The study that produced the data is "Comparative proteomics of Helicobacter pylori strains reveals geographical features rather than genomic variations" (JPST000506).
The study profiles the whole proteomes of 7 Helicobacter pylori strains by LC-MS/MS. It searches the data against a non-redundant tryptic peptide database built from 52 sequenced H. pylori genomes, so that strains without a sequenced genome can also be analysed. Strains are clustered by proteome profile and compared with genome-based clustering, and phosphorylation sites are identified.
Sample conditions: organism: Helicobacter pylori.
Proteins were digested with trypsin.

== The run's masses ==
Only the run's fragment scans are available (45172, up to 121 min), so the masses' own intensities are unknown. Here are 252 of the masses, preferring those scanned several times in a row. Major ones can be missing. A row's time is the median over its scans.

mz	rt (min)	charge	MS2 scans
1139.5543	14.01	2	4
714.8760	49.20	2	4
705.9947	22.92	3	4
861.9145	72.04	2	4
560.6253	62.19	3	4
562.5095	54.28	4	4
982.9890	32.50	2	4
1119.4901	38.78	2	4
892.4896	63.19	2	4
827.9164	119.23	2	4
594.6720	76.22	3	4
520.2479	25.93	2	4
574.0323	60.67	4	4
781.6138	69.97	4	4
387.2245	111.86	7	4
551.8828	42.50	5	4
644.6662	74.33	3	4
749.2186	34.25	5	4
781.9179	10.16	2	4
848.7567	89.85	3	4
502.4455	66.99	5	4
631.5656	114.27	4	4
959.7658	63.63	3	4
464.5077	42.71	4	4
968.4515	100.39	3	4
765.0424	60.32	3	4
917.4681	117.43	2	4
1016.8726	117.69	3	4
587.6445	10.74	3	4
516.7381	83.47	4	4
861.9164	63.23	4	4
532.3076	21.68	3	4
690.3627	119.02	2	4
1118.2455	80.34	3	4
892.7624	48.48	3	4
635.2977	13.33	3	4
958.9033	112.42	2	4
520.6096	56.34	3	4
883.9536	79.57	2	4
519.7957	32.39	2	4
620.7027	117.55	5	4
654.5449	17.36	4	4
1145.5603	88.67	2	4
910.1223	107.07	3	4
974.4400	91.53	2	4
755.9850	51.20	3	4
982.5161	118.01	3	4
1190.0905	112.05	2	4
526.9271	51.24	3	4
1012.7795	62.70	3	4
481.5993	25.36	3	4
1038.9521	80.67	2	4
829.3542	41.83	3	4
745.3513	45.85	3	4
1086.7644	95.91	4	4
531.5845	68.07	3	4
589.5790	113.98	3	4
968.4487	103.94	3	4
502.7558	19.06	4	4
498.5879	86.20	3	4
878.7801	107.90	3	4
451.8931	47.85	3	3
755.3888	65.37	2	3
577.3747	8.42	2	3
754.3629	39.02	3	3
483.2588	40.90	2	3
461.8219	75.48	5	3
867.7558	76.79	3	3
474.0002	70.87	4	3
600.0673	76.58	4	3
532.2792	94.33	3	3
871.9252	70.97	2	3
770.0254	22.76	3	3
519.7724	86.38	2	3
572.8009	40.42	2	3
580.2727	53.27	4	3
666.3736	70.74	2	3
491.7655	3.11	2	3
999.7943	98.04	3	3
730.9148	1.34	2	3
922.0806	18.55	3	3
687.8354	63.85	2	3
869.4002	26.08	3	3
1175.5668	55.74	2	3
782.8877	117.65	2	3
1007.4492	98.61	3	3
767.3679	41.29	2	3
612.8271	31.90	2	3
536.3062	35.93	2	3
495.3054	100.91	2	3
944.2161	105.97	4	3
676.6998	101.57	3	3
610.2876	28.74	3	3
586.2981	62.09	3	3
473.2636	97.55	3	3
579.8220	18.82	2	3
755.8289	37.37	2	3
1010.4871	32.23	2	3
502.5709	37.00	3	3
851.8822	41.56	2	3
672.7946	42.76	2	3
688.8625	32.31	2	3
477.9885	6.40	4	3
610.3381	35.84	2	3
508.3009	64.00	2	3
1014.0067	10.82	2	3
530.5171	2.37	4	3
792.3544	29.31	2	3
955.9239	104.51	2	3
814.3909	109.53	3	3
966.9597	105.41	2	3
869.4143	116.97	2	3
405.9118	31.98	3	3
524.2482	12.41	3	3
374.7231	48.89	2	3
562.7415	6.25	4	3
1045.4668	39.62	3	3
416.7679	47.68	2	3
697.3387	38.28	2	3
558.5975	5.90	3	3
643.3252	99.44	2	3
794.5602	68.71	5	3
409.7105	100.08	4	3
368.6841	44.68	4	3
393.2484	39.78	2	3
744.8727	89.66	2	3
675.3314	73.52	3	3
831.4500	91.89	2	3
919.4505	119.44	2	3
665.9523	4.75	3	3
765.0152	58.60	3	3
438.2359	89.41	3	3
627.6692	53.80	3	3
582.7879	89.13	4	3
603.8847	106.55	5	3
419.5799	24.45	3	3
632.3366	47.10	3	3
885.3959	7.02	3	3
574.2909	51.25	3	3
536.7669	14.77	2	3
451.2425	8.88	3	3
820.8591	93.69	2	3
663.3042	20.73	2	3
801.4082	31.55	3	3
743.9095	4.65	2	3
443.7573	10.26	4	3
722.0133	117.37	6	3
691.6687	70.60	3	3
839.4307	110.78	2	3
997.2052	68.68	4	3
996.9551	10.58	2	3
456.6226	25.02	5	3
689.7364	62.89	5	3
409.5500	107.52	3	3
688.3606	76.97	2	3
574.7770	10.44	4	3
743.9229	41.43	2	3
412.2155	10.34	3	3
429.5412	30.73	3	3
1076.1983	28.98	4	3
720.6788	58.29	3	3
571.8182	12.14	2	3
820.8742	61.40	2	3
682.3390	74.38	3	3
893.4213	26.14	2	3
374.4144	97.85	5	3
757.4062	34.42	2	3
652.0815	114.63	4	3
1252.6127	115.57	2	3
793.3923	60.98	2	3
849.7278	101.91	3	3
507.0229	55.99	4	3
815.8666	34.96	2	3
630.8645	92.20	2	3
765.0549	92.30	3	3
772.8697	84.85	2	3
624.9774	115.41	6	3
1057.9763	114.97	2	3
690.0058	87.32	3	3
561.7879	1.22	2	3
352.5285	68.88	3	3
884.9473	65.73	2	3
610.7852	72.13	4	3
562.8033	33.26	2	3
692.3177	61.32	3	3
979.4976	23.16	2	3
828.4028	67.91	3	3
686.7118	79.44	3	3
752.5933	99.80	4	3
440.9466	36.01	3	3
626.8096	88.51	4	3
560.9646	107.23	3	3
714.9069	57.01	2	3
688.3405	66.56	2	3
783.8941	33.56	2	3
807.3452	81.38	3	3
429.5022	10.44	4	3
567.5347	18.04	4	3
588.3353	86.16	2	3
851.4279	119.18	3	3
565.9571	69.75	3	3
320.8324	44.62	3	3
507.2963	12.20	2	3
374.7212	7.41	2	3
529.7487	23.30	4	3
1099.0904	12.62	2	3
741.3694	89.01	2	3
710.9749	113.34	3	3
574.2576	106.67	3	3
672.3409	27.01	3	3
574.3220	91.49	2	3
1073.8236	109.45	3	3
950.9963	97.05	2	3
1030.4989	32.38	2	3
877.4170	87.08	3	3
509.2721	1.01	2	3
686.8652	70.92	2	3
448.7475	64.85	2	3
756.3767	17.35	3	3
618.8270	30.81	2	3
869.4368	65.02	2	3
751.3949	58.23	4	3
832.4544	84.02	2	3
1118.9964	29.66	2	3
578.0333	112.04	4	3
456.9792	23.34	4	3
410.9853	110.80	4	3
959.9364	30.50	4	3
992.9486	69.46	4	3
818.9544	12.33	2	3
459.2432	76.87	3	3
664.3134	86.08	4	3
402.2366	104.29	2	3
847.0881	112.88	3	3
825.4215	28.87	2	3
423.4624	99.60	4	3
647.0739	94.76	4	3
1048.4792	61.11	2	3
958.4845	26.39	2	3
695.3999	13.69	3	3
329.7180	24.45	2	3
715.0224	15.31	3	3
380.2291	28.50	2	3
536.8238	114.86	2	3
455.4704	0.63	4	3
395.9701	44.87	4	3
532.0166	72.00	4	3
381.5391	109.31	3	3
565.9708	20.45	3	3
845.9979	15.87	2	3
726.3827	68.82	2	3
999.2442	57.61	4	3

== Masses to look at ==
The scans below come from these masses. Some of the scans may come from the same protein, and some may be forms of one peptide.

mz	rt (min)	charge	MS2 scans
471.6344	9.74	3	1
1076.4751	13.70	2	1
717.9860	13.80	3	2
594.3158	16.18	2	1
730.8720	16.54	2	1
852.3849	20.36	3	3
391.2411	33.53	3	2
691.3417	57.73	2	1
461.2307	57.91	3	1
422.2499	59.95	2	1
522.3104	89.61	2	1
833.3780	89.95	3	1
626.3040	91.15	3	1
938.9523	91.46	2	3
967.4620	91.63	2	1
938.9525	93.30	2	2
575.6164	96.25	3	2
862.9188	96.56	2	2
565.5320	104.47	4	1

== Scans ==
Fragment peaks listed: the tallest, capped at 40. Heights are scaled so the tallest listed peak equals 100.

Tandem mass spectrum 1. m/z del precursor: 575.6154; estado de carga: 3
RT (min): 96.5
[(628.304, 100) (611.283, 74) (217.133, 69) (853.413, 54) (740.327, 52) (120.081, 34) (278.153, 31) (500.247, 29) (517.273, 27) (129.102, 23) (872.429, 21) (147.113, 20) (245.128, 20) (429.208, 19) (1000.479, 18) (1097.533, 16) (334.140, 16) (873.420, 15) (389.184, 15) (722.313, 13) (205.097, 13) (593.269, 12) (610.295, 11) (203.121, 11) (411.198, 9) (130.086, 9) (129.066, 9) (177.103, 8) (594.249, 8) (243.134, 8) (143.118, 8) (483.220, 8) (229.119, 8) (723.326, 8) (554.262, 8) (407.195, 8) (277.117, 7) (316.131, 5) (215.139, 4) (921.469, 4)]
Interpretation: KGNEAQPFLEGFEMK, probability 0.99
Peak labels:
628.304: b6
611.283: y5
217.133: int(PF-CO)
853.413: y7
740.327: y6
120.081: immonium F
278.153: y2
500.247: b5
129.102: y1-H2O
872.429: b8
147.113: y1
245.128: int(PF)
429.208: b4
1000.479: y8
1097.533: y9
334.140: int(EGF)
389.184: y3-H2O
722.313: y6-H2O
205.097: int(GF)
593.269: y5-H2O
610.295: b6-H2O
411.198: b4-H2O
130.086: y1-NH3
177.103: int(GF-CO)
243.134: int(LE)
483.220: b5-NH3
554.262: y4
407.195: y3
277.117: int(FE)
316.131: int(EGF-H2O)
215.139: int(LE-CO)

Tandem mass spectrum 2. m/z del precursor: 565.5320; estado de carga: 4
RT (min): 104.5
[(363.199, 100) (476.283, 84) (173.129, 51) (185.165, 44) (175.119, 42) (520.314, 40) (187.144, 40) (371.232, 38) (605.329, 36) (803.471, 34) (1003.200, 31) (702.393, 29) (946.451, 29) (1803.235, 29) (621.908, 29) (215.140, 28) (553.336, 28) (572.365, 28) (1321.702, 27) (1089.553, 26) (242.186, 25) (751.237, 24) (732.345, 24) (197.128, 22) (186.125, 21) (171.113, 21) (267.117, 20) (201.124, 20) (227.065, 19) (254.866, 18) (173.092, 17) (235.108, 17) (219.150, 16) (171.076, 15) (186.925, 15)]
Interpretation: KLELSMEDFNRYQELSTR, probability 0.90
Peak labels:
363.199: y3
476.283: y4
175.119: y1
371.232: b3
605.329: y5
702.393: b6
946.451: b8
553.336: b5-H2O
242.186: b2

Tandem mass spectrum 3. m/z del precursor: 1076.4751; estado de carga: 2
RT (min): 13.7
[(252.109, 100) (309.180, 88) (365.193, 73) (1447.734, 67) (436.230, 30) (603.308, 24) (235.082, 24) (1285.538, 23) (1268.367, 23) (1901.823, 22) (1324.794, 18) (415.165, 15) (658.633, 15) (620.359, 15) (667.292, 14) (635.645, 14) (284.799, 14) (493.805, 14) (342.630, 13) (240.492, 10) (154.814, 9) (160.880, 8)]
Interpretation: NHLAC[+57.0215]ASLGSMYEDGDGVQK, probability 0.90
Peak labels:
252.109: b2
365.193: b3
436.230: b4
603.308: y6
235.082: b2-NH3
1285.538: y12
667.292: b6

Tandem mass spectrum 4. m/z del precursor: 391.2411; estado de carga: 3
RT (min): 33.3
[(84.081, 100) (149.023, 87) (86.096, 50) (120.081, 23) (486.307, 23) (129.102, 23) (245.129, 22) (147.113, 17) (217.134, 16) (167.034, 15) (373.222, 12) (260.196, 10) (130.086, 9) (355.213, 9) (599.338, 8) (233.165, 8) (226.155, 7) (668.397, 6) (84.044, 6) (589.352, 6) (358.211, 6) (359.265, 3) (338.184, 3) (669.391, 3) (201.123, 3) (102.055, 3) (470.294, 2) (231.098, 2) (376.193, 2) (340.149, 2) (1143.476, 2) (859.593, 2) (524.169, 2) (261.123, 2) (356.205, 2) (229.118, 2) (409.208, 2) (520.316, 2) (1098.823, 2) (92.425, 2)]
Interpretation: KPFLPTEVLK, probability 0.99
Peak labels:
84.081: immonium K-NH3
86.096: immonium L/I
120.081: immonium F
486.307: b4
129.102: y1-H2O
147.113: y1
373.222: b3
260.196: y2
130.086: y1-NH3
355.213: b3-H2O
226.155: b2
668.397: y6-H2O
84.044: immonium E-H2O
589.352: y5
358.211: int(PFL)
359.265: y3
102.055: immonium E
470.294: y4-H2O

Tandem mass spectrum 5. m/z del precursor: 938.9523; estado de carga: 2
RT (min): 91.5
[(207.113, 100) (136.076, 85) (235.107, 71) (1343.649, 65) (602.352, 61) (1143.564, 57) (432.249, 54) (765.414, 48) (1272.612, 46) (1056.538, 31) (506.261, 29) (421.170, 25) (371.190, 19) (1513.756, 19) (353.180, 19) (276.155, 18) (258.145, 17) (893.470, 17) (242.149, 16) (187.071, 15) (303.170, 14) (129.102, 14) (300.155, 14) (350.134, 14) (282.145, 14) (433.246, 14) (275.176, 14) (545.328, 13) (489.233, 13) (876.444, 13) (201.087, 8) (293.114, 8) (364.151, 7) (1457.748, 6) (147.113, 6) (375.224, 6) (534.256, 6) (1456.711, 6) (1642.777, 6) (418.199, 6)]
Interpretation: AYEGLAESYQYGLGVEK, probability 0.99
Peak labels:
207.113: a2
136.076: immonium Y
235.107: b2
1343.649: y12
602.352: y6
1143.564: y10
432.249: y4
765.414: y7
1272.612: y11
1056.538: y9
506.261: a5
421.170: b4
371.190: int(EGLA)
1513.756: y14
276.155: y2
258.145: y2-H2O
893.470: y8
242.149: int(GLA)
187.071: int(EG)
129.102: y1-H2O
300.155: int(EGL)
350.134: int(YEG)
282.145: int(EGL-H2O)
545.328: y5
876.444: y8-NH3
201.087: int(AE)
293.114: int(YE)
364.151: b3
147.113: y1
375.224: y3
534.256: b5
1456.711: y13
1642.777: y15

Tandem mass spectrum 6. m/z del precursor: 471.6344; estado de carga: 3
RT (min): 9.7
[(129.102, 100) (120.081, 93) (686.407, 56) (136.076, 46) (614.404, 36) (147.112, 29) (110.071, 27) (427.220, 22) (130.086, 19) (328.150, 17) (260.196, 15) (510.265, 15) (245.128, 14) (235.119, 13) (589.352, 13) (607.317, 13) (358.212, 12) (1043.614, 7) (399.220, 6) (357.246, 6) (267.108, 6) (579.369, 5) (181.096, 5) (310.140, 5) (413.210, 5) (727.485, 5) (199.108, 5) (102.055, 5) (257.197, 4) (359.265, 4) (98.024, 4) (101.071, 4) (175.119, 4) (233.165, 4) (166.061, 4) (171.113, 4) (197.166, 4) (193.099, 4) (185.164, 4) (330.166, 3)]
Relative to scan 4, the neutral mass is about 241.18 Da heavier. Recurring here: scan 4's y1, y2, y3 and y5. Shifted by that mass: that scan's b3 to 614.404 (b5 here), b4 to 727.485 (b6 here).
Interpretation: IKKPFLPTEVLK, probability 0.99
Peak labels:
129.102: y1-H2O
120.081: immonium F
686.407: y6
614.404: b5
147.112: y1
427.220: int(PTEV)
130.086: y1-NH3
328.150: int(PTE)
260.196: y2
245.128: int(PF)
589.352: y5
358.212: int(PFL)
1043.614: y9
181.096: int(PT-H2O)
310.140: int(PTE-H2O)
727.485: b6
199.108: int(PT)
102.055: immonium E
257.197: int(KK)
359.265: y3
171.113: int(PT-CO)
330.166: int(TEV)

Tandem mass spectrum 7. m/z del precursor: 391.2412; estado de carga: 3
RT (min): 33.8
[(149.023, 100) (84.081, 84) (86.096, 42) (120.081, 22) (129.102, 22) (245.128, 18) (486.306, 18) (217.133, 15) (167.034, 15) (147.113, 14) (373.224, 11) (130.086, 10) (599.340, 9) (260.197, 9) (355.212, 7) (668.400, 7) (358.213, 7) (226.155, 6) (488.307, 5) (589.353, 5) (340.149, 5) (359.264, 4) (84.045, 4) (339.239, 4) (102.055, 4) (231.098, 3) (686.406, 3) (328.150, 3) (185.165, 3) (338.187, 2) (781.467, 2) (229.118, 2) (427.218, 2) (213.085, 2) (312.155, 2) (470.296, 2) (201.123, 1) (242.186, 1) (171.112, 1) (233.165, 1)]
Same precursor as scan 4. Shared peaks include that scan's b2, b3, b4, y1, y2, y3 and y5.
Interpretation: KPFLPTEVLK, probability 0.99
Peak labels:
84.081: immonium K-NH3
86.096: immonium L/I
120.081: immonium F
129.102: y1-H2O
486.306: b4
147.113: y1
373.224: b3
130.086: y1-NH3
260.197: y2
355.212: b3-H2O
668.400: y6-H2O
358.213: int(PFL)
226.155: b2
488.307: y4
589.353: y5
359.264: y3
84.045: immonium E-H2O
102.055: immonium E
686.406: y6
328.150: int(PTE)
427.218: int(PTEV)
470.296: y4-H2O
242.186: y2-H2O

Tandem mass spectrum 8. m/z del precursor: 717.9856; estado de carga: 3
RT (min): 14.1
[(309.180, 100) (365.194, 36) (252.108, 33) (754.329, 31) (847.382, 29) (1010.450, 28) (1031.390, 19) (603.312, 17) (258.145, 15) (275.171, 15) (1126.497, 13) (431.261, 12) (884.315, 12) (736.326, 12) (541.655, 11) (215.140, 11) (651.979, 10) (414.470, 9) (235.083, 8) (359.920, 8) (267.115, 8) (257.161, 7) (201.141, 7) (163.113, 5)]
The same neutral mass as scan 3, at another charge and at about the same time. Shared peaks include that scan's b2, b3 and y6.
Interpretation: NHLAC[+57.0215]ASLGSMYEDGDGVQK, probability 0.90
Peak labels:
365.194: b3
252.108: b2
754.329: b7
847.382: y8
1010.450: y9
603.312: y6
258.145: y2-NH3
275.171: y2
431.261: y4
736.326: b7-H2O
235.083: b2-NH3
257.161: y2-H2O

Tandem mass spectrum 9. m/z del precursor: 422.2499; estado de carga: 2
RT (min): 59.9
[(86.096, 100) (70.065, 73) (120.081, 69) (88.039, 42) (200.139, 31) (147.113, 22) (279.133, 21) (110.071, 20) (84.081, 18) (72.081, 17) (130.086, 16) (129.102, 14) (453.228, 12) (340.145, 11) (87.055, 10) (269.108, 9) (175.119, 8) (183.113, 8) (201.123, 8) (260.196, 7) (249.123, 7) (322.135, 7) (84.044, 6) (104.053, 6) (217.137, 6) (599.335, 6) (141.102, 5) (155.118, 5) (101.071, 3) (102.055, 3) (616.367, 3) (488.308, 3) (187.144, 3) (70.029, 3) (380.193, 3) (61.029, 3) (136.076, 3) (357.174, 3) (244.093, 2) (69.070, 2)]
Interpretation: NLQDLLK, probability 0.50; NLQEVLK, probability 0.20; INQEVIK, probability 0.10
Peak labels (top candidate):
86.096: immonium L/I
88.039: immonium D
200.139: a2
147.113: y1
84.081: immonium K-NH3
130.086: y1-NH3
129.102: y1-H2O
87.055: a1
260.196: y2
84.044: immonium Q-NH3
599.335: y5-NH3
101.071: immonium Q
616.367: y5
488.308: y4
357.174: int(LQD)

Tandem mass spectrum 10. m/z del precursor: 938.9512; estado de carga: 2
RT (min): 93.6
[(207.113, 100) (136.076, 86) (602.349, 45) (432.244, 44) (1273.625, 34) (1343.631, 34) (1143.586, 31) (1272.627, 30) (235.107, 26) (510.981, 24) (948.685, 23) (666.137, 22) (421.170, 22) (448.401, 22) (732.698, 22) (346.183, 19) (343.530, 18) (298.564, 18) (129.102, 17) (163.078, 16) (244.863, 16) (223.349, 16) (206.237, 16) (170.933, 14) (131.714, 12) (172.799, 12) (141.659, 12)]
Same precursor as scan 5, but 2 min later. Shared peaks include that scan's b2, b4, y4, y6 and y12.
Interpretation: AYEGLAESYQYGLGVEK, probability 0.90
Peak labels:
207.113: a2
136.076: immonium Y
602.349: y6
432.244: y4
1343.631: y12
235.107: b2
421.170: b4
129.102: y1-H2O

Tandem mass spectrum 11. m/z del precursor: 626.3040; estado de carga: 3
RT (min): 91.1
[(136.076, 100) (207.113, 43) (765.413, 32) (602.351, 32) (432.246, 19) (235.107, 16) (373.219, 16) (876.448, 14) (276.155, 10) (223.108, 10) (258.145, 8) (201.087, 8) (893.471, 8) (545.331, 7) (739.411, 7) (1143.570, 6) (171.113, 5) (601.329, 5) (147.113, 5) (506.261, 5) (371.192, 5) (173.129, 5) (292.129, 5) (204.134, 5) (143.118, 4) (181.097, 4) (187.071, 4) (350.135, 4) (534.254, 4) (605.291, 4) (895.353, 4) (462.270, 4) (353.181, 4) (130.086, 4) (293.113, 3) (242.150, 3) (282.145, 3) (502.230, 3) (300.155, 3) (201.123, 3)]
The same neutral mass as scan 5, in a different charge state and at about the same time. The peaks in common include that scan's y1, y2, y4, y5, y6, y7, y8 and y10.
Interpretation: AYEGLAESYQYGLGVEK, probability 0.99
Peak labels:
136.076: immonium Y
207.113: a2
765.413: y7
602.351: y6
432.246: y4
235.107: b2
876.448: y8-NH3
276.155: y2
258.145: y2-H2O
201.087: int(AE)
893.471: y8
545.331: y5
1143.570: y10
171.113: int(GL)
147.113: y1
506.261: a5
371.192: int(EGLA)
292.129: int(YQ)
143.118: int(GL-CO)
187.071: int(EG)
350.135: int(YEG)
534.254: b5
605.291: b6
130.086: y1-NH3
293.113: int(YE)
242.150: int(GLA)
282.145: int(EGL-H2O)
300.155: int(EGL)

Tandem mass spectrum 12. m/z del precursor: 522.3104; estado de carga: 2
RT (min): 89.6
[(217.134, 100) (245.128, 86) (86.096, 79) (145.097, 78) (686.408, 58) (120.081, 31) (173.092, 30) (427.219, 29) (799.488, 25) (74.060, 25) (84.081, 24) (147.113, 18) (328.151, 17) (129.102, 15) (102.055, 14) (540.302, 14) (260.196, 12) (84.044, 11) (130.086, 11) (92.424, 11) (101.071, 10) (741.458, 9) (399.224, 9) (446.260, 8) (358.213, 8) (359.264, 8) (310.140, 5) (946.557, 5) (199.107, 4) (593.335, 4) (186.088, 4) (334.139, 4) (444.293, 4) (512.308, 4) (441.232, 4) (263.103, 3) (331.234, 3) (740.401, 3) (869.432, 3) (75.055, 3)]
Against scan 4, the neutral mass is about 128.10 Da lighter. The peaks in common include that scan's y1, y2 and y3. Moved by the same mass: scan 4's b3 to 245.128 (b2 here), b4 to 358.213 (b3 here).
Interpretation: PFLPTEVLK, probability 0.99
Peak labels:
217.134: a2
245.128: b2
86.096: immonium L/I
686.408: y6
120.081: immonium F
427.219: int(PTEV)
799.488: y7
74.060: immonium T
84.081: immonium K-NH3
147.113: y1
328.151: int(PTE)
129.102: y1-H2O
102.055: immonium E
540.302: int(PTEVL)
260.196: y2
84.044: immonium E-H2O
130.086: y1-NH3
358.213: b3
359.264: y3
310.140: int(PTE-H2O)
946.557: y8
199.107: int(PT)
441.232: int(LPTE)

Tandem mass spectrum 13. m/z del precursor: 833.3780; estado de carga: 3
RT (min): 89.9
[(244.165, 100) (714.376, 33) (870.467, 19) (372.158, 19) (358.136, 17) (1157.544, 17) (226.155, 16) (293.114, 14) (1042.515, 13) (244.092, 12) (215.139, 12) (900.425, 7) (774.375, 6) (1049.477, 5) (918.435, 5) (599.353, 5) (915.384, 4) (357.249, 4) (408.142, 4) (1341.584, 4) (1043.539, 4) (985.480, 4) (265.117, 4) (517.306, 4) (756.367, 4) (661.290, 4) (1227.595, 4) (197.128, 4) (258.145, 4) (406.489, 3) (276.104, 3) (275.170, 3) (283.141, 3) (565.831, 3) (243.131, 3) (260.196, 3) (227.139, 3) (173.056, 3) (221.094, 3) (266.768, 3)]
Interpretation: VGVGC[+57.0215]TSLGSMYEDGDGVDQNIPK, probability 0.99
Peak labels:
244.165: y2
714.376: y6
870.467: y8
358.136: int(DQN)
1157.544: y11
226.155: y2-H2O
293.114: int(YE)
1042.515: y10
244.092: int(DQ)
900.425: b10-H2O
774.375: b8
1049.477: b11
918.435: b10
599.353: y5
357.249: y3
408.142: int(YED)
1341.584: b13
985.480: y9
265.117: int(YE-CO)
756.367: b8-H2O
661.290: b7
258.145: int(SLG)
227.139: y2-NH3
173.056: int(DG)

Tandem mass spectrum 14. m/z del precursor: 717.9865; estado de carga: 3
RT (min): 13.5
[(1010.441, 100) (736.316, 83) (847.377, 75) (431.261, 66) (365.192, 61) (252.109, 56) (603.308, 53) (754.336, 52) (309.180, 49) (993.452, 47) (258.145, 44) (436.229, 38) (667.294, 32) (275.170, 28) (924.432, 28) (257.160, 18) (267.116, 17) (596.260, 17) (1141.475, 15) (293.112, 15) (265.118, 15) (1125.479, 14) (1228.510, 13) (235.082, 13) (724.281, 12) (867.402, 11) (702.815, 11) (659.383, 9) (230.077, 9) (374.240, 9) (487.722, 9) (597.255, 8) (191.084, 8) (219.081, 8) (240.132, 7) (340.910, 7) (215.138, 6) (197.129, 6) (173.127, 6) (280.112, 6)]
Same neutral mass as scan 3, in a different charge state and at about the same time. The peaks in common include scan 3's b2, b3, b4, b6 and y6.
Interpretation: NHLAC[+57.0215]ASLGSMYEDGDGVQK, probability 0.99
Peak labels:
1010.441: y9
736.316: b7-H2O
847.377: y8
431.261: y4
365.192: b3
252.109: b2
603.308: y6
754.336: b7
993.452: b10-H2O
258.145: y2-NH3
436.229: b4
667.294: b6
275.170: y2
924.432: b9
257.160: y2-H2O
596.260: b5
1141.475: y10
293.112: int(YE)
265.118: int(YE-CO)
1125.479: b11-NH3
1228.510: y11
235.082: b2-NH3
230.077: int(GDG)
374.240: y3
191.084: int(SM-CO)
219.081: int(SM)

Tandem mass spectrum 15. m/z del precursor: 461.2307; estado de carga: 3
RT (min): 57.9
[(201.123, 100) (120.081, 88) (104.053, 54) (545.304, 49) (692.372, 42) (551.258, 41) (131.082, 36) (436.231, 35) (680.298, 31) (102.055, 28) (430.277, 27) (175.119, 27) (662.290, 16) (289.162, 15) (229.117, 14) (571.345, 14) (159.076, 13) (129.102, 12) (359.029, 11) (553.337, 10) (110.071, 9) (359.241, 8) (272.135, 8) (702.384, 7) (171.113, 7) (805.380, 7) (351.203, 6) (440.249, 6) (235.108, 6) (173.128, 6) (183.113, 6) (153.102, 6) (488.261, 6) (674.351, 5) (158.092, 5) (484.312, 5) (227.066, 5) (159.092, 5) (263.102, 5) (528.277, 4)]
Interpretation: KLELSMEDFNR, probability 0.99
Peak labels:
201.123: int(LS)
120.081: immonium F
104.053: immonium M
551.258: y4
436.231: y3
680.298: y5
102.055: immonium E
175.119: y1
662.290: y5-H2O
289.162: y2
571.345: b5
553.337: b5-H2O
272.135: y2-NH3
702.384: b6
235.108: int(DF-CO)
173.128: int(LS-CO)
183.113: int(LS-H2O)
158.092: y1-NH3
484.312: b4
263.102: int(DF)
Likely co-fragmented peptide: DLFDAIAR [z=2] - b2 229.117, y3 359.241, y4 430.277, y5 545.304, y6 692.372

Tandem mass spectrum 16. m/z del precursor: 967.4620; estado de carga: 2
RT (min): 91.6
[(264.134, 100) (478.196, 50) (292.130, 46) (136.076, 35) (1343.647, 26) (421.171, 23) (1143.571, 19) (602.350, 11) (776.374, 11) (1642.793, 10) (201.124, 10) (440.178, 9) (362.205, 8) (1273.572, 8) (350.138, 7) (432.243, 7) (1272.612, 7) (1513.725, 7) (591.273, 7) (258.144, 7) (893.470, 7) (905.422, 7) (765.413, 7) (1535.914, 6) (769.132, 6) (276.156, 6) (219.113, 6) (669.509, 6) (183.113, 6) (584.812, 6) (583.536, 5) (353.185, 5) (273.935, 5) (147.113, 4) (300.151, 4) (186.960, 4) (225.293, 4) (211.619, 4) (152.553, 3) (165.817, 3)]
Compared with scan 11, the neutral mass is about 57.02 Da heavier. The peaks in common include scan 11's y1, y2, y4, y6, y7, y8 and y10. Shifted by that mass: scan 11's b2 to 292.130, b5 to 591.273.
Interpretation: [+57.0215]-AYEGLAESYQYGLGVEK, probability 0.75
Peak labels:
264.134: a2
478.196: b4
292.130: b2
136.076: immonium Y
1343.647: y12
421.171: b3
1143.571: y10
602.350: y6
1642.793: y15
432.243: y4
1272.612: y11
591.273: b5
258.144: y2-H2O
893.470: y8
765.413: y7
276.156: y2
147.113: y1

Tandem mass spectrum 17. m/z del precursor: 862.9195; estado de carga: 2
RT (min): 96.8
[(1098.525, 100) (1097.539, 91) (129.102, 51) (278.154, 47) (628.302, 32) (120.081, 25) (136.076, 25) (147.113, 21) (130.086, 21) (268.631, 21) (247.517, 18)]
The same neutral mass as scan 1, at another charge and at about the same time. The peaks in common include scan 1's b6, y1, y2 and y9.
Interpretation: KGNEAQPFLEGFEMK, probability 0.60
Peak labels:
1097.539: y9
129.102: y1-H2O
278.154: y2
628.302: b6
120.081: immonium F
147.113: y1
130.086: y1-NH3

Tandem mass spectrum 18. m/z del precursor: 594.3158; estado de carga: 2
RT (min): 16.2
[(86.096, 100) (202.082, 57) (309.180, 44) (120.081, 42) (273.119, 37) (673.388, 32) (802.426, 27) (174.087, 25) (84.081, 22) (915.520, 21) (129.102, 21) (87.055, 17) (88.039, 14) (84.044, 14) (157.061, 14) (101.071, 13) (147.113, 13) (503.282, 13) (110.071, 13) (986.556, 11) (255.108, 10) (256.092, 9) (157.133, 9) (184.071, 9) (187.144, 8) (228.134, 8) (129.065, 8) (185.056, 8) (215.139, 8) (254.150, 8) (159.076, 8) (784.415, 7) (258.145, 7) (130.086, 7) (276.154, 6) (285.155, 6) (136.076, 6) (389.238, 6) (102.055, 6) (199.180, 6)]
Interpretation: NSALEGINLEK, probability 0.99
Peak labels:
86.096: immonium L/I
202.082: b2
273.119: b3
673.388: y6
802.426: y7
174.087: a2
84.081: immonium K-NH3
915.520: y8
129.102: y1-H2O
87.055: a1
84.044: immonium E-H2O
147.113: y1
503.282: y4
986.556: y9
255.108: b3-H2O
256.092: b3-NH3
184.071: b2-H2O
228.134: int(IN)
185.056: b2-NH3
159.076: int(SA)
784.415: y7-H2O
258.145: y2-H2O
130.086: y1-NH3
276.154: y2
285.155: int(GIN)
389.238: y3
102.055: immonium E

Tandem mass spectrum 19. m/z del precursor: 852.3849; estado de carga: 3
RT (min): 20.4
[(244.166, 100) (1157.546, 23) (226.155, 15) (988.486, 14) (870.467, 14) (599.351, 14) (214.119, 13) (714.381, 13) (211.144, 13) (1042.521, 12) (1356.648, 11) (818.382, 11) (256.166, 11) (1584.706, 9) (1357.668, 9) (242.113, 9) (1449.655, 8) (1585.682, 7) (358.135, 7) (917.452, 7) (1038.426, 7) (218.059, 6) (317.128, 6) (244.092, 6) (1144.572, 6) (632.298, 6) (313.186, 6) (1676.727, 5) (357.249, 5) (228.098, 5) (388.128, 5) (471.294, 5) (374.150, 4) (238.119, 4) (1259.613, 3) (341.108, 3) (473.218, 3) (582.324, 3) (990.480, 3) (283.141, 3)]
Interpretation: VGVGC[+57.0215]TSLGSM[+57.0215]YEDGDGVDQNIPK, probability 0.15; [+57.0215]-VGVGC[+57.0215]TSLGSMYEDGDGVDQNIPK, probability 0.10
The fragments leave the site open.
Peak labels (top candidate):
244.166: y2
1157.546: y11
226.155: y2-H2O
870.467: y8
599.351: y5
214.119: int(GVG)
714.381: y6
211.144: int(IP)
1042.521: y10
256.166: b3
1449.655: y13
358.135: int(DQN)
218.059: int(GC[+57.0215])
317.128: int(VGC[+57.0215])
244.092: int(DQ)
313.186: b4
357.249: y3
471.294: y4
374.150: int(GVGC[+57.0215])
473.218: b5
582.324: y5-NH3

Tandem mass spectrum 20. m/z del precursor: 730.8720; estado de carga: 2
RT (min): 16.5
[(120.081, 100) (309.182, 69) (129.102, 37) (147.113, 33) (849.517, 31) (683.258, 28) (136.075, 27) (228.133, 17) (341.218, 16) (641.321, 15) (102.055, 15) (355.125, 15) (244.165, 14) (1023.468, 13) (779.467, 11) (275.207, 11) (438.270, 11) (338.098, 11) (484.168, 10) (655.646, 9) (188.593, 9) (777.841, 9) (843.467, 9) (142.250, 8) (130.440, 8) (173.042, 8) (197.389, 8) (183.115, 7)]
Interpretation: [-17.0265]-QNEEQALNLYKK, probability 0.99
Peak labels:
129.102: y1-H2O
147.113: y1
849.517: y7
683.258: b6
136.075: immonium Y
341.218: int(LNL)
102.055: immonium E
355.125: b3
1023.468: b9
275.207: y2
438.270: y3
338.098: b3-NH3
484.168: b4

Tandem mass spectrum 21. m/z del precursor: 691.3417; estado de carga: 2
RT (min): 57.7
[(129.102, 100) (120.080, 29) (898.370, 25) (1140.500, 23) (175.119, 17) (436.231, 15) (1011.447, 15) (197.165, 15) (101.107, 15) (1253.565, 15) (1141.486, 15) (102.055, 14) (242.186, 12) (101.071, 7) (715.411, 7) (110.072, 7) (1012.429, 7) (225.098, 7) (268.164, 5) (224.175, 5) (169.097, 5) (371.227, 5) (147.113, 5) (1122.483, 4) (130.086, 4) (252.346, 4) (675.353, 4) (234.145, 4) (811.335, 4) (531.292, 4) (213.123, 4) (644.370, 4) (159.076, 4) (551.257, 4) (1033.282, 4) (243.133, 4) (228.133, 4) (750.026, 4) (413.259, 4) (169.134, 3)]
The same neutral mass as scan 15, in a different charge state and at about the same time. Shared peaks include that scan's y1, y3 and y4.
Interpretation: KLELSMEDFNR, probability 0.99
Peak labels:
120.080: immonium F
898.370: y7
1140.500: y9
175.119: y1
436.231: y3
1011.447: y8
101.107: a1
1253.565: y10
102.055: immonium E
242.186: b2
224.175: b2-H2O
371.227: b3
1122.483: y9-H2O
811.335: y6
551.257: y4
243.133: int(LE)

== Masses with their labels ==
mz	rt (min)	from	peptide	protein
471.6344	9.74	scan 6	IKKPFLPTEVLK	Poly E-rich protein (A0ABD7CB17)
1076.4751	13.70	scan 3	NHLAC[+57.0215]ASLGSMYEDGDGVQK	hcpD
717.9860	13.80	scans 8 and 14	NHLAC[+57.0215]ASLGSMYEDGDGVQK	hcpD
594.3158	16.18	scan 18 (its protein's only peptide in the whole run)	NSALEGINLEK	Uncharacterized protein (A0AAE7TSN6) (rests on one peptide)
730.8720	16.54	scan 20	[-17.0265]-QNEEQALNLYKK	hcpD
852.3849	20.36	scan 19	VGVGC[+57.0215]TSLGSM[+57.0215]YEDGDGVDQNIPK (only a guess)	hcpD, if the peptide is right
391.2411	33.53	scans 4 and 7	KPFLPTEVLK	Poly E-rich protein (A0ABD7CB17)
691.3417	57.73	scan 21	KLELSMEDFNR	Poly E-rich protein (A0ABD7CB17)
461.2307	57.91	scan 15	KLELSMEDFNR	Poly E-rich protein (A0ABD7CB17)
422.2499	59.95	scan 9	NLQDLLK (only a guess)	Poly E-rich protein (A0ABD7CB17), if the peptide is right
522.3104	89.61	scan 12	PFLPTEVLK	Poly E-rich protein (A0ABD7CB17)
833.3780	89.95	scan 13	VGVGC[+57.0215]TSLGSMYEDGDGVDQNIPK	hcpD
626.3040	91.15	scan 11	AYEGLAESYQYGLGVEK	beta-lactamase (A5JGJ1)
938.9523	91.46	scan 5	AYEGLAESYQYGLGVEK	beta-lactamase (A5JGJ1)
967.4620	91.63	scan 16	[+57.0215]-AYEGLAESYQYGLGVEK (uncertain)	beta-lactamase (A5JGJ1), if the peptide is right
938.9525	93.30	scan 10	AYEGLAESYQYGLGVEK	beta-lactamase (A5JGJ1)
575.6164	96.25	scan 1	KGNEAQPFLEGFEMK	a variant or close relative of Poly E-rich protein (A0ABD7CB17)
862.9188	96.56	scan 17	KGNEAQPFLEGFEMK (uncertain)	a variant or close relative of Poly E-rich protein (A0ABD7CB17), if the peptide is right
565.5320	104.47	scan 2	KLELSMEDFNRYQELSTR	Poly E-rich protein (A0ABD7CB17)

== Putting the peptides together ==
- Scans 1, 2, 4, 6, 7, 12, 15 and 21: 6 peptides of Poly E-rich protein (HGK51_01640, A0ABD7CB17) or of its close relatives. Scans 9 and 17 may belong here too.
- Scans 3, 8, 13, 14 and 20: 3 peptides of Beta-lactamase (hcpD, A5JG29). These scans cover residues 59-82, 95-114 and 222-233 of its 306 residues. Scan 19 may belong here too.